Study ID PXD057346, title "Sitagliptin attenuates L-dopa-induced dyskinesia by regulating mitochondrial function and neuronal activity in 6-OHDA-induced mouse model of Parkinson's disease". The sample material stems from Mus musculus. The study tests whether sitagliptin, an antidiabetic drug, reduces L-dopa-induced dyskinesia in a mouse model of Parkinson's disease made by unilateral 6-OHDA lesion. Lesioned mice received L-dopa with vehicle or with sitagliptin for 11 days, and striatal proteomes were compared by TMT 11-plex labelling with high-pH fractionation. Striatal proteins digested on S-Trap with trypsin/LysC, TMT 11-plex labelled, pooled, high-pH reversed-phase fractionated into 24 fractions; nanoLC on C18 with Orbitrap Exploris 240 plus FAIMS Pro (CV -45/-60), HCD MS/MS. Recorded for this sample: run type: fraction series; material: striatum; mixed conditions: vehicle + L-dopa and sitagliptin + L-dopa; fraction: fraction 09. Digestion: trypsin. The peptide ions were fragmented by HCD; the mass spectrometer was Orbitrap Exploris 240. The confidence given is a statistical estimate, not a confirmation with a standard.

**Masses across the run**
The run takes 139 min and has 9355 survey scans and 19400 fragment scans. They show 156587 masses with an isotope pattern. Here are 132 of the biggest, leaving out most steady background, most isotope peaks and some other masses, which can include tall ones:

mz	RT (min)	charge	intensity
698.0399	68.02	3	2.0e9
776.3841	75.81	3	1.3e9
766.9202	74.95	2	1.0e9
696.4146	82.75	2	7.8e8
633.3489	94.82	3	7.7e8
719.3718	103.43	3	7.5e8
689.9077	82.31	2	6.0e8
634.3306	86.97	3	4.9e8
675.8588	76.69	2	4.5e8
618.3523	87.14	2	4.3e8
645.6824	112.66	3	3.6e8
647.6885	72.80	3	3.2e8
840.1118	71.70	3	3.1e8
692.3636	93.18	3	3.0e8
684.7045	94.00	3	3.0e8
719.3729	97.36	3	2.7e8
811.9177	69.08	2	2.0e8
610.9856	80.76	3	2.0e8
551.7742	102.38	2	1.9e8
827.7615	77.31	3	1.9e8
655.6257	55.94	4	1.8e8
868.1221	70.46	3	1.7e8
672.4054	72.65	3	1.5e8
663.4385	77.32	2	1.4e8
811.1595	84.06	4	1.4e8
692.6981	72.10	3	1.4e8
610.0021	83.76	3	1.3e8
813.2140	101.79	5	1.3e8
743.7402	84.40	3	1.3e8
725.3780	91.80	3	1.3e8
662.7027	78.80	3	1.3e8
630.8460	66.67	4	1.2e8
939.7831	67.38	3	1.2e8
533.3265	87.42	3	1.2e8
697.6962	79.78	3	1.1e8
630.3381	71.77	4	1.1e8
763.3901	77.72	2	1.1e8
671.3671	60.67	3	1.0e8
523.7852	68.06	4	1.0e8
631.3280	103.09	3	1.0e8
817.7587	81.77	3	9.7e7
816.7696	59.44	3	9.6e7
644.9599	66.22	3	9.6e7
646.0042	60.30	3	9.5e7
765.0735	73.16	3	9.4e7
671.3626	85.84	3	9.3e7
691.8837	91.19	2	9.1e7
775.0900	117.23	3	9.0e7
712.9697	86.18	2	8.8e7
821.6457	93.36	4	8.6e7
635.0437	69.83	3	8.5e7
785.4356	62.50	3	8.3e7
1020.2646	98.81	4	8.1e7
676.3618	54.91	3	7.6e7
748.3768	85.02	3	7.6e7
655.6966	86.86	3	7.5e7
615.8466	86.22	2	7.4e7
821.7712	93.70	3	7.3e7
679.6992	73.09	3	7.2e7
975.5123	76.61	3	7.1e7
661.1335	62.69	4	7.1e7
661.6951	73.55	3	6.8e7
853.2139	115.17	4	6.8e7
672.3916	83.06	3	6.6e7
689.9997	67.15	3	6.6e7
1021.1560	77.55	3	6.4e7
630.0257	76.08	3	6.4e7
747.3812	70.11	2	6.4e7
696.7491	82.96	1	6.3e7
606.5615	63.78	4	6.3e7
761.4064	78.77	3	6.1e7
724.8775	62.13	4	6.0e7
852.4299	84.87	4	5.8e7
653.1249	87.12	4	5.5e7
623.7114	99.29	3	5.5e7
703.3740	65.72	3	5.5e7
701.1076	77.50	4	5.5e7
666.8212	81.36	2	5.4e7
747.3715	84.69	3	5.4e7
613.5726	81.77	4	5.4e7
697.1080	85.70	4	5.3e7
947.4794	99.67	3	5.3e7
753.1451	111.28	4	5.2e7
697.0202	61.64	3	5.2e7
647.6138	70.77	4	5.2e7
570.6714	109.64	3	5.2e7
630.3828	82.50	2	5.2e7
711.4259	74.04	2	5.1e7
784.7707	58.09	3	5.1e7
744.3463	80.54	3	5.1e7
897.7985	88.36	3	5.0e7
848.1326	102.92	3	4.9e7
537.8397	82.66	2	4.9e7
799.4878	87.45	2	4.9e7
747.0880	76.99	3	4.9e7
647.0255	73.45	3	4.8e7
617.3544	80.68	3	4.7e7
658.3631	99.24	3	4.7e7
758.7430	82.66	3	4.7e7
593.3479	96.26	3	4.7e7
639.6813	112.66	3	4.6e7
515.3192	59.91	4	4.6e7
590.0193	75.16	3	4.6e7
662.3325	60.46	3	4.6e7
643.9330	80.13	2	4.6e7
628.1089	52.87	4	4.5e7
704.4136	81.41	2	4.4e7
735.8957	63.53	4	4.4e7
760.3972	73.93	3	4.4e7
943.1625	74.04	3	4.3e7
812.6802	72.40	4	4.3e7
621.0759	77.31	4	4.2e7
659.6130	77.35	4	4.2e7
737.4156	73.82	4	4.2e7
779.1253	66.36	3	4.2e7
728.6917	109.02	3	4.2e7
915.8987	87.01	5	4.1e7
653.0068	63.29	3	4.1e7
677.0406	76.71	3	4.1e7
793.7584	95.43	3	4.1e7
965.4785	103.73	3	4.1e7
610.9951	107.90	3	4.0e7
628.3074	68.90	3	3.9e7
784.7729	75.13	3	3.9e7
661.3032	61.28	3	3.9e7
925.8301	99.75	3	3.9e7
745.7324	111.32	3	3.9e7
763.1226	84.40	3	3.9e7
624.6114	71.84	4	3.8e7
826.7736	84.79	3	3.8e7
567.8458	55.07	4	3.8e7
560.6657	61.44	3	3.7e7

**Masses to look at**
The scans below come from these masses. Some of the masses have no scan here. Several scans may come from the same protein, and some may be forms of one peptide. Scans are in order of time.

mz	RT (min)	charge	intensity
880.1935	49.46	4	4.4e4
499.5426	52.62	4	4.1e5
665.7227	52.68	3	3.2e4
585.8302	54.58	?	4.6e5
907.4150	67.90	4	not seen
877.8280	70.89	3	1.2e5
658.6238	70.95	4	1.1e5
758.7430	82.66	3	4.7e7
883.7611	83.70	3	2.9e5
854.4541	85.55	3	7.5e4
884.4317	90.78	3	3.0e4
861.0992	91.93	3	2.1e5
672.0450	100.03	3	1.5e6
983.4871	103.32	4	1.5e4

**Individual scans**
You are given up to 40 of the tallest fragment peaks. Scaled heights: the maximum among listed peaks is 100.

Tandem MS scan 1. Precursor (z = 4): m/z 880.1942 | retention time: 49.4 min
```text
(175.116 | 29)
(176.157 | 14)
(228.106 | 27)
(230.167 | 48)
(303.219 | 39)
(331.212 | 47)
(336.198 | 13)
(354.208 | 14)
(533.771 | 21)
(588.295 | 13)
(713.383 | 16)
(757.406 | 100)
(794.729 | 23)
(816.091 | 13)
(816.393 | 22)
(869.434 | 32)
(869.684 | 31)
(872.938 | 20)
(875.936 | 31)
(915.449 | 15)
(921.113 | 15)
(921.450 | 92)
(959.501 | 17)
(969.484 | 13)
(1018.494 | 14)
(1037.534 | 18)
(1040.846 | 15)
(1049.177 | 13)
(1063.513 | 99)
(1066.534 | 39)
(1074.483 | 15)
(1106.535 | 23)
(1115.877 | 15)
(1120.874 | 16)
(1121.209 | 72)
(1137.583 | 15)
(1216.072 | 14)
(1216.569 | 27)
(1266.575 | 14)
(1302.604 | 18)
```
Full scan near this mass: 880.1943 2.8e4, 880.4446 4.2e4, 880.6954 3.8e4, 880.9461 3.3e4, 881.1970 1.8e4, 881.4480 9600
Peptide matches: {"[TMT6plex]-TPC[Carbamidomethyl]VEEEQSRGVGVPSSPVRAPPDSPTTPVR": "90%"}
What each peak is:
y(1): 175.116
y(7): 757.406
y(9): 969.484
y(10): 1066.534
y(10)^2: 533.771
y(11): 1137.583
b(1): 331.212
b(3): 588.295
b(5): 816.393
b(7): 1074.483
b(18)^2: 1063.513
b(24)^3: 921.113
y(3)-NH3: 354.208
a(1): 303.219
parent-NH3^4: 875.936
whole tag: 230.167

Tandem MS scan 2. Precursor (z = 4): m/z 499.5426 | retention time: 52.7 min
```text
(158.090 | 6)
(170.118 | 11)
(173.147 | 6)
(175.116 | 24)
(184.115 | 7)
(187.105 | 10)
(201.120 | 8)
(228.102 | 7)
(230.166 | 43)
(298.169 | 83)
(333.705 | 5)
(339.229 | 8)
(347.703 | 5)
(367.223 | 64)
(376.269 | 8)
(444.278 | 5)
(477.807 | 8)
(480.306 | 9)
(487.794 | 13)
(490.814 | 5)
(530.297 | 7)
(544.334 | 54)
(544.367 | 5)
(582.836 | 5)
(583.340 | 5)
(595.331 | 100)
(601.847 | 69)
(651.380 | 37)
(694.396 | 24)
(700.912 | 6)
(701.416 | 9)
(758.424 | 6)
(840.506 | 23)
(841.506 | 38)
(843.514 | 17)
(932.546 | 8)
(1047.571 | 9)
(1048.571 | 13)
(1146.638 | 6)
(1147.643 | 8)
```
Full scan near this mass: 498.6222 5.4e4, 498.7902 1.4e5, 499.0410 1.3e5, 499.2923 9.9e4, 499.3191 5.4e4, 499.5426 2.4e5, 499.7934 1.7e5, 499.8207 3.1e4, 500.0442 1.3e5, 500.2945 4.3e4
Peptide matches: {"[TMT6plex]-HLDVVDLSK[TMT6plex]NQIR": "99%"}
What each peak is:
y(1): 175.116
y(4): 530.297
y(5)^2: 444.278
y(6)^2: 487.794
y(7)^2: 544.334
y(8)^2: 601.847
y(9)^2: 651.380
y(10)^2: 700.912
y(11)^2: 758.424
b(1): 367.223
b(1)^2: 184.115
b(2): 480.306
b(3): 595.331
b(3)^2: 298.169
b(4): 694.396
b(4)^2: 347.703
y(1)-NH3: 158.090
a(1): 339.229
internal-LS: 201.120
whole tag: 230.166
y(10)^2 isotope: 701.416

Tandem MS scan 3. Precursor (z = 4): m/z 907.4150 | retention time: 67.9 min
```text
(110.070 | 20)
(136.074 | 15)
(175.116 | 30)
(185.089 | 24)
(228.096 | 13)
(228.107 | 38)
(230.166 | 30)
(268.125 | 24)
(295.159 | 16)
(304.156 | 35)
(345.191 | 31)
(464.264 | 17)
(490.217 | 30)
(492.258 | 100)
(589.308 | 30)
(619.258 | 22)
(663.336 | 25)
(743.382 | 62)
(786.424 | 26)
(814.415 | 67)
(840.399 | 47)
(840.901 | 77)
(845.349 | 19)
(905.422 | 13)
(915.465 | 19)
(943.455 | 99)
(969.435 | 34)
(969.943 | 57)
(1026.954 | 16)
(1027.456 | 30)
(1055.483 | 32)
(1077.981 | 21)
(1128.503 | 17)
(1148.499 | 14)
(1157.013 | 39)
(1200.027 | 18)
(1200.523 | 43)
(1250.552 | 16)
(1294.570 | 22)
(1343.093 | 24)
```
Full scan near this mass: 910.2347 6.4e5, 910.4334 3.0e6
Peptide matches: {"[TMT6plex]-DFPPGAEPSTSGTTDEEPEELRPLPEEGEER": "99%"}
What each peak is:
y(1): 175.116
y(2): 304.156
y(4): 490.217
y(5): 619.258
y(7): 845.349
y(9): 1055.483
y(14)^2: 840.399
y(16)^2: 969.435
y(17)^2: 1026.954
y(21)^2: 1200.027
y(22)^2: 1250.552
b(1): 345.191
b(2): 492.258
b(3): 589.308
b(5): 743.382
b(6): 814.415
b(7): 943.455
a(2): 464.264
a(6): 786.424
a(7): 915.465
internal-PS: 185.089
whole tag: 230.166
y(14)^2 isotope: 840.901
y(16)^2 isotope: 969.943
y(17)^2 isotope: 1027.456
y(21)^2 isotope: 1200.523

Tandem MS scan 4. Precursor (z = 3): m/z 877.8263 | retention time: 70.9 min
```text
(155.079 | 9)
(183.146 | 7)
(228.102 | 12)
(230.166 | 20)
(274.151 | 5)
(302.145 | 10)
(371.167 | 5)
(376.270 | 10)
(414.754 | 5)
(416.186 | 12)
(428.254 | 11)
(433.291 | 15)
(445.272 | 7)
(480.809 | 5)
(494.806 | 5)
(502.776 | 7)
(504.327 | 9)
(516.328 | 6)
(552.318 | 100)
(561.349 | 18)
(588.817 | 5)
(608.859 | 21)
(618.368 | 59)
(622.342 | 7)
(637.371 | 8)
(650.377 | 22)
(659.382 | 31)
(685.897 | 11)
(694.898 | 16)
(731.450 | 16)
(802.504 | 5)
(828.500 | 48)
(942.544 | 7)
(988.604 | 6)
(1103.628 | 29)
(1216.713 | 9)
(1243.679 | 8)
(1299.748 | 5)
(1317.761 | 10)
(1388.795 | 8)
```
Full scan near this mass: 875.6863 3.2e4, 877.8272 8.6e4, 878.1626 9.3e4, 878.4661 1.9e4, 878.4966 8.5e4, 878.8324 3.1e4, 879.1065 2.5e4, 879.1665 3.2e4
Peptide matches: {"[TMT6plex]-K[TMT6plex]SQSVDITAPGFNPLGGAGK[TMT6plex]": "99%"}
What each peak is:
y(1): 376.270
y(2): 433.291
y(3): 504.327
y(4): 561.349
y(5): 618.368
y(6): 731.450
y(7): 828.500
y(7)^2: 414.754
y(8): 942.544
y(11): 1243.679
y(11)^2: 622.342
b(3): 802.504
b(4)^2: 445.272
b(5): 988.604
b(5)^2: 494.806
b(6): 1103.628
b(6)^2: 552.318
b(7): 1216.713
b(7)^2: 608.859
b(8): 1317.761
b(8)^2: 659.382
b(9): 1388.795
b(9)^2: 694.898
b(8)-H2O: 1299.748
b(8)-H2O^2: 650.377
b(9)-H2O^2: 685.897
internal-PG: 155.079
internal-PGF: 302.145
internal-PGFN: 416.186
whole tag: 230.166

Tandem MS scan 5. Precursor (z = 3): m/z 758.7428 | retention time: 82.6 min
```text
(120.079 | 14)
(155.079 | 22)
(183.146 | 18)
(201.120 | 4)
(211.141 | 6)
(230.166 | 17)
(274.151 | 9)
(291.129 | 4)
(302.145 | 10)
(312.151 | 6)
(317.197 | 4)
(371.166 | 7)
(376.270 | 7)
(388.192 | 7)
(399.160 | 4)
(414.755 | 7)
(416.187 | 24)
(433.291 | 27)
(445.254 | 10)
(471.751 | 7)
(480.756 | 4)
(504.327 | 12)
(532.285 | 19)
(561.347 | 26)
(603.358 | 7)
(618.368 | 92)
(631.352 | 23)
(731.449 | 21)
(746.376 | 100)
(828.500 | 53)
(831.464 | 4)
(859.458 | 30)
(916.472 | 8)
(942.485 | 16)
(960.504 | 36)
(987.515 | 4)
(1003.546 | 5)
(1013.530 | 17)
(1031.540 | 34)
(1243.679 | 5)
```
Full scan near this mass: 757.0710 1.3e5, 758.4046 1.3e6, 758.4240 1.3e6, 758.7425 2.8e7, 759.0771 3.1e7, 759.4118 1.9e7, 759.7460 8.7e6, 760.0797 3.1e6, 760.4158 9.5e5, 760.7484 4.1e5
Against scan 4, the neutral mass is about 357.25 Da lighter. Recurring here: scan 4's y(2), y(3), y(4), y(5), y(6), y(7), y(7)^2 and y(11). Shifted by that mass: scan 4's b(3) to 445.254 (b(2) here), b(5) to 631.352 (b(4) here), b(6) to 746.376 (b(5) here), b(7) to 859.458 (b(6) here), b(8) to 960.504 (b(7) here).
Peptide matches: {"[TMT6plex]-SQSVDITAPGFNPLGGAGK[TMT6plex]": "99%"}
What each peak is:
y(1): 376.270
y(2): 433.291
y(3): 504.327
y(4): 561.347
y(5): 618.368
y(6): 731.449
y(7): 828.500
y(7)^2: 414.755
y(11): 1243.679
b(1): 317.197
b(2): 445.254
b(3): 532.285
b(4): 631.352
b(5): 746.376
b(6): 859.458
b(7): 960.504
b(8): 1031.540
b(8)-H2O: 1013.530
a(4): 603.358
a(6): 831.464
a(8): 1003.546
internal-PG: 155.079
internal-PL-CO: 183.146
internal-PL: 211.141
internal-PGF: 302.145
internal-PGFN: 416.187
immonium F: 120.079
whole tag: 230.166

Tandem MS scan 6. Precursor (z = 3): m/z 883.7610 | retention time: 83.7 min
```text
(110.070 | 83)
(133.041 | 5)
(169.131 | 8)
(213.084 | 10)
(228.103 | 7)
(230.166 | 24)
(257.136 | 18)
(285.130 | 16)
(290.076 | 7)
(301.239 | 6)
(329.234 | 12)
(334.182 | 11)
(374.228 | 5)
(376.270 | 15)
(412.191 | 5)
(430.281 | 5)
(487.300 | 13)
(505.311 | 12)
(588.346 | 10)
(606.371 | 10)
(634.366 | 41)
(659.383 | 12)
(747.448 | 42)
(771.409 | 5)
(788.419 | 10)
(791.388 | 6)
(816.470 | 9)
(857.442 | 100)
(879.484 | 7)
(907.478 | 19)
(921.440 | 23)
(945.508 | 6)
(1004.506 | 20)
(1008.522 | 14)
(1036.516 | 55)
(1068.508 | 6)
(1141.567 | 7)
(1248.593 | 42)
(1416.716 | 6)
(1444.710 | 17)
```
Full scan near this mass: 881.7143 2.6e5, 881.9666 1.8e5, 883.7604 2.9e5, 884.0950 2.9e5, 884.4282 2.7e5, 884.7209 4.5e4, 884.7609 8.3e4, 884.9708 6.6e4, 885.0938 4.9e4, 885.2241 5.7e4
Peptide matches: {"[TMT6plex]-VTGFLC[Carbamidomethyl]EPDPVHFS[Dehydrated]EAM[Oxidation]EK[TMT6plex]": "65%", "[TMT6plex]-VTGFLC[Carbamidomethyl]EPDPVHFSE[Dehydrated]AM[Oxidation]EK[TMT6plex]": "20%", "anything else": "15%"}
Positional isomers that this scan does not fully resolve.
What each peak is, taking the likeliest candidate:
y(1): 376.270
y(2): 505.311
y(6): 921.440
y(7): 1068.508
b(1): 329.234
b(2): 430.281
b(3): 487.300
b(4): 634.366
b(5): 747.448
b(6): 907.478
b(7): 1036.516
b(9): 1248.593
b(11): 1444.710
b(12)^2: 791.388
y(3)-CH4SO: 588.346
y(4)-CH4SO: 659.383
y(5)-CH4SO: 788.419
y(6)-CH4SO: 857.442
y(7)-CH4SO: 1004.506
y(8)-CH4SO: 1141.567
a(1): 301.239
a(4): 606.371
a(6): 879.484
a(7): 1008.522
a(11): 1416.716
internal-PD: 213.084
internal-HF-CO: 257.136
internal-HF: 285.130
internal-C[Carbamidomethyl]E: 290.076
internal-PVH: 334.182
immonium H: 110.070
immonium C(cam): 133.041
whole tag: 230.166

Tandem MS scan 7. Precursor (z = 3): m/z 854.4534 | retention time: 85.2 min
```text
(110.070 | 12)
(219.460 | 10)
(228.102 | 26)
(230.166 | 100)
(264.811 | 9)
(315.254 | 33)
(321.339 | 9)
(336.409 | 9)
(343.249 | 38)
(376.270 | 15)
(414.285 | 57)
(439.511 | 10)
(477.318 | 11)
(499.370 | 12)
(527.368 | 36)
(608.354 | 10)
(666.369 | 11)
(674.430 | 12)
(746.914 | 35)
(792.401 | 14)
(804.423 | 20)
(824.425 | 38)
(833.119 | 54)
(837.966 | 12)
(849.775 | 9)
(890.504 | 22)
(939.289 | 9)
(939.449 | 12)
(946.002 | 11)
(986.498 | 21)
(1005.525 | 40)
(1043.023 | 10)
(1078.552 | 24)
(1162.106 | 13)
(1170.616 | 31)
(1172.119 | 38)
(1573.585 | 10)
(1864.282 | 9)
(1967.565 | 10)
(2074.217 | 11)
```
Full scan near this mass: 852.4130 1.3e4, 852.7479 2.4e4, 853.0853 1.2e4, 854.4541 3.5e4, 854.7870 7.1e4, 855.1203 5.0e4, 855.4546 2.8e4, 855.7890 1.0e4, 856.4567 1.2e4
Peptide matches: {"[TMT6plex]-LAIFTDDIK[TMT6plex]M[Oxidation]DSQ[Deamidated]MTK[TMT6plex]": "98%"}
What each peak is:
y(1): 376.270
y(2): 477.318
y(3): 608.354
y(5): 824.425
y(6): 939.449
b(1): 343.249
b(2): 414.285
b(3): 527.368
b(4): 674.430
b(6): 890.504
b(7): 1005.525
b(14)^2: 1043.023
a(1): 315.254
a(3): 499.370
parent-CH4SO^3: 833.119
whole tag: 230.166

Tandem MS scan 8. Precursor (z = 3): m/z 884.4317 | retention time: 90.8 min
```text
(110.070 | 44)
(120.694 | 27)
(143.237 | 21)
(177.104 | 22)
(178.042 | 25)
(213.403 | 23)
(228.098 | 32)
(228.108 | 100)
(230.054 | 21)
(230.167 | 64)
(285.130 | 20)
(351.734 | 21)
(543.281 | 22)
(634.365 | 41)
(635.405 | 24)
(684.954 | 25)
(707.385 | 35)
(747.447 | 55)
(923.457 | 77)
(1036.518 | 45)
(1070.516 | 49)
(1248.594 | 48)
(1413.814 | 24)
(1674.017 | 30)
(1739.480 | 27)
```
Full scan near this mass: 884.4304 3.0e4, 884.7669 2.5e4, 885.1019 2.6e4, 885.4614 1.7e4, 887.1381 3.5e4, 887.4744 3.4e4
Peptide matches: {"[TMT6plex]-VTGFLC[Carbamidomethyl]EPDPVHFSEAMEK[TMT6plex]": "90%"}
What each peak is:
y(4): 707.385
y(6): 923.457
y(7): 1070.516
b(4): 634.365
b(5): 747.447
b(7): 1036.518
b(9): 1248.594
immonium H: 110.070
whole tag: 230.167

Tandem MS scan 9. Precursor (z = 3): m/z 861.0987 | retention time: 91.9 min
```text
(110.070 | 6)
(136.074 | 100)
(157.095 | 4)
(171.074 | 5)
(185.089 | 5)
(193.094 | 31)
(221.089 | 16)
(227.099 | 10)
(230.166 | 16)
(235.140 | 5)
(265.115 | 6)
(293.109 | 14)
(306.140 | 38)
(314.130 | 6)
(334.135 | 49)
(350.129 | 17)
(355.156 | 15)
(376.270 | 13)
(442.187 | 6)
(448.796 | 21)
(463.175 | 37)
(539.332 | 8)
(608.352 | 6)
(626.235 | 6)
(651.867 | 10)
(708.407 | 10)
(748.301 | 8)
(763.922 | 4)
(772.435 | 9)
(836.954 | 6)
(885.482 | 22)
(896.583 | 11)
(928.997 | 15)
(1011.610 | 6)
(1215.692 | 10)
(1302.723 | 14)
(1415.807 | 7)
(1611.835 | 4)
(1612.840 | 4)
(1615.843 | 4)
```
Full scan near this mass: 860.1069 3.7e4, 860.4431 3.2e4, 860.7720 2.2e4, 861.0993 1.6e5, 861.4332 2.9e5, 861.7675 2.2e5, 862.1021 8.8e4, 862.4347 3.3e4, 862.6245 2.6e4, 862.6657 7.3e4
Peptide matches: {"[Acetyl]-AGYEYVSPEQLSGFDK[TMT6plex]YK[TMT6plex]": "99%"}
What each peak is:
y(1): 376.270
y(2): 539.332
y(3): 896.583
y(3)^2: 448.796
y(4): 1011.610
y(6): 1215.692
y(6)^2: 608.352
y(7): 1302.723
y(7)^2: 651.867
y(8): 1415.807
y(8)^2: 708.407
y(9)^2: 772.435
y(10)^2: 836.954
y(11)^2: 885.482
y(12)^2: 928.997
b(2): 171.074
b(3): 334.135
b(4): 463.175
b(5): 626.235
y(9)-NH3^2: 763.922
a(3): 306.140
internal-SP-CO: 157.095
internal-SP: 185.089
internal-GY-CO: 193.094
internal-GY: 221.089
internal-PE: 227.099
internal-YE-CO: 265.115
internal-YE: 293.109
internal-SPE: 314.130
internal-GYE: 350.129
internal-PEQ: 355.156
internal-SPEQ: 442.187
immonium Y: 136.074
whole tag: 230.166

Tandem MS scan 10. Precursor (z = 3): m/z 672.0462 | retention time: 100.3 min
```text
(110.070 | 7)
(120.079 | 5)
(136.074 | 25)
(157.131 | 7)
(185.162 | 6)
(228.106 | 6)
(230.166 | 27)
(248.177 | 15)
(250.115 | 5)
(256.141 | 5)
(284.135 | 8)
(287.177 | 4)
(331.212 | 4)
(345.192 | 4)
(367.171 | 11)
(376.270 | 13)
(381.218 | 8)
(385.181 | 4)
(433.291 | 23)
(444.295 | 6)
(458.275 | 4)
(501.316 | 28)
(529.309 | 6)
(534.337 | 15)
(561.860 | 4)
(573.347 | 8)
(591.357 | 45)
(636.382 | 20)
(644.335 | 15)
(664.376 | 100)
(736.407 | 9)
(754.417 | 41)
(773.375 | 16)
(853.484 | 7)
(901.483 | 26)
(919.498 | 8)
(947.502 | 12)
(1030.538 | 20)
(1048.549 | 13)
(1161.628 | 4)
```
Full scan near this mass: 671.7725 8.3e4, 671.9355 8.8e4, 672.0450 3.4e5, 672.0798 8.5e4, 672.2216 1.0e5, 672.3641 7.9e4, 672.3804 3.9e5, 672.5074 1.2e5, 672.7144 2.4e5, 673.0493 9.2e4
Peptide matches: {"[TMT6plex]-TIGYPWTLVYGTGK[TMT6plex]": "99%"}
What each peak is:
y(1): 376.270
y(2): 433.291
y(3): 534.337
y(4): 591.357
y(5): 754.417
y(6): 853.484
b(1): 331.212
b(2): 444.295
b(3): 501.316
b(4): 664.376
b(6): 947.502
b(7): 1048.549
b(8): 1161.628
y(4)-H2O: 573.347
y(4)-H2O^2: 287.177
y(5)-H2O: 736.407
b(7)-H2O: 1030.538
a(4): 636.382
internal-PW-CO: 256.141
internal-PW: 284.135
internal-PWT-H2O: 367.171
internal-PWT: 385.181
immonium Y: 136.074
whole tag: 230.166

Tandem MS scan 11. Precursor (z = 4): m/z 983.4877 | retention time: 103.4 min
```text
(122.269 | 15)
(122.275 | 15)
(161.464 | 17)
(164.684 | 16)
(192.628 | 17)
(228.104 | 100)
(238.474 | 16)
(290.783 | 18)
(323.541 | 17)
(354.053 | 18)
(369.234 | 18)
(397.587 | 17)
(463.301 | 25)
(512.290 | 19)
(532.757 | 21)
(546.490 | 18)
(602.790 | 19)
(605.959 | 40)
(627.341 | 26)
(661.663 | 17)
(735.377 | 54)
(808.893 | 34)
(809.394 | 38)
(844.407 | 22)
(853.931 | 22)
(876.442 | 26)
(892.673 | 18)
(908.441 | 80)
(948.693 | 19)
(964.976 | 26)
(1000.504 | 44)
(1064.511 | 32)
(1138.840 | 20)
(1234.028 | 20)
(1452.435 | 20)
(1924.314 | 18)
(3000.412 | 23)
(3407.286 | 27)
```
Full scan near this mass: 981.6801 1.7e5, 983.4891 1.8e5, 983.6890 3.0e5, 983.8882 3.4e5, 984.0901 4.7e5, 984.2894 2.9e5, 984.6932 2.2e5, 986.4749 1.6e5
Peptide matches: {"[TMT6plex]-K[TMT6plex]YSADVMSEM[Oxidation]AQIAEALLQAGANPNM[Oxidation]QDSK[TMT6plex]": "90%"}
What each peak is:
y(2): 463.301
y(7): 1064.511
y(7)^2: 532.757
b(5)^2: 512.290
b(7)^2: 627.341
b(9)^2: 735.377
b(10)^2: 808.893
b(11)^2: 844.407
b(12)^2: 908.441
b(13)^2: 964.976
b(14)^2: 1000.504
b(10)^2 isotope: 809.394

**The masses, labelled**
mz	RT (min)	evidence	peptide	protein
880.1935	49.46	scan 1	[TMT6plex]-TPC[Carbamidomethyl]VEEEQSRGVGVPSSPVRAPPDSPTTPVR	Ttbk1
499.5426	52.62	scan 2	[TMT6plex]-HLDVVDLSK[TMT6plex]NQIR	Lrrc57
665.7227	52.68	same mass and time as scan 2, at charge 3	[TMT6plex]-HLDVVDLSK[TMT6plex]NQIR	Lrrc57
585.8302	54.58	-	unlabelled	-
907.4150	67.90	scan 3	[TMT6plex]-DFPPGAEPSTSGTTDEEPEELRPLPEEGEER	Ttbk1
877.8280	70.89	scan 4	[TMT6plex]-K[TMT6plex]SQSVDITAPGFNPLGGAGK[TMT6plex]	Oxr1
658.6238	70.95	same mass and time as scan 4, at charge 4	[TMT6plex]-K[TMT6plex]SQSVDITAPGFNPLGGAGK[TMT6plex]	Oxr1
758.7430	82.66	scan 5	[TMT6plex]-SQSVDITAPGFNPLGGAGK[TMT6plex]	Oxr1
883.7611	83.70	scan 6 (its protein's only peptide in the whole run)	[TMT6plex]-VTGFLC[Carbamidomethyl]EPDPVHFS[Dehydrated]EAM[Oxidation]EK[TMT6plex] (site uncertain)	Alg2 (rests on one peptide)
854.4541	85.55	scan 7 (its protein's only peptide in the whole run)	[TMT6plex]-LAIFTDDIK[TMT6plex]M[Oxidation]DSQ[Deamidated]MTK[TMT6plex]	Stx1b (rests on one peptide)
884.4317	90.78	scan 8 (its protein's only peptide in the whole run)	[TMT6plex]-VTGFLC[Carbamidomethyl]EPDPVHFSEAMEK[TMT6plex]	Alg2 (rests on one peptide)
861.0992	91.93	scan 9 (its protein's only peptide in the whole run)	[Acetyl]-AGYEYVSPEQLSGFDK[TMT6plex]YK[TMT6plex]	Selenoi (rests on one peptide)
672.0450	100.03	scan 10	[TMT6plex]-TIGYPWTLVYGTGK[TMT6plex]	Oxr1
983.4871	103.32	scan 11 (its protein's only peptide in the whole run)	[TMT6plex]-K[TMT6plex]YSADVMSEM[Oxidation]AQIAEALLQAGANPNM[Oxidation]QDSK[TMT6plex]	Ankfy1 (rests on one peptide)

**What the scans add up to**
- Scans 1 and 3: 2 peptides of Tau-tubulin kinase 1 (Ttbk1, Q6PCN3). These scans cover residues 417-447 and 555-585 of its 1308 residues.
- Scans 4, 5 and 10: 3 peptides of Oxidation resistance protein 1 (Oxr1, Q4KMM3). These scans cover residues 12-31 and 723-736 of its 866 residues.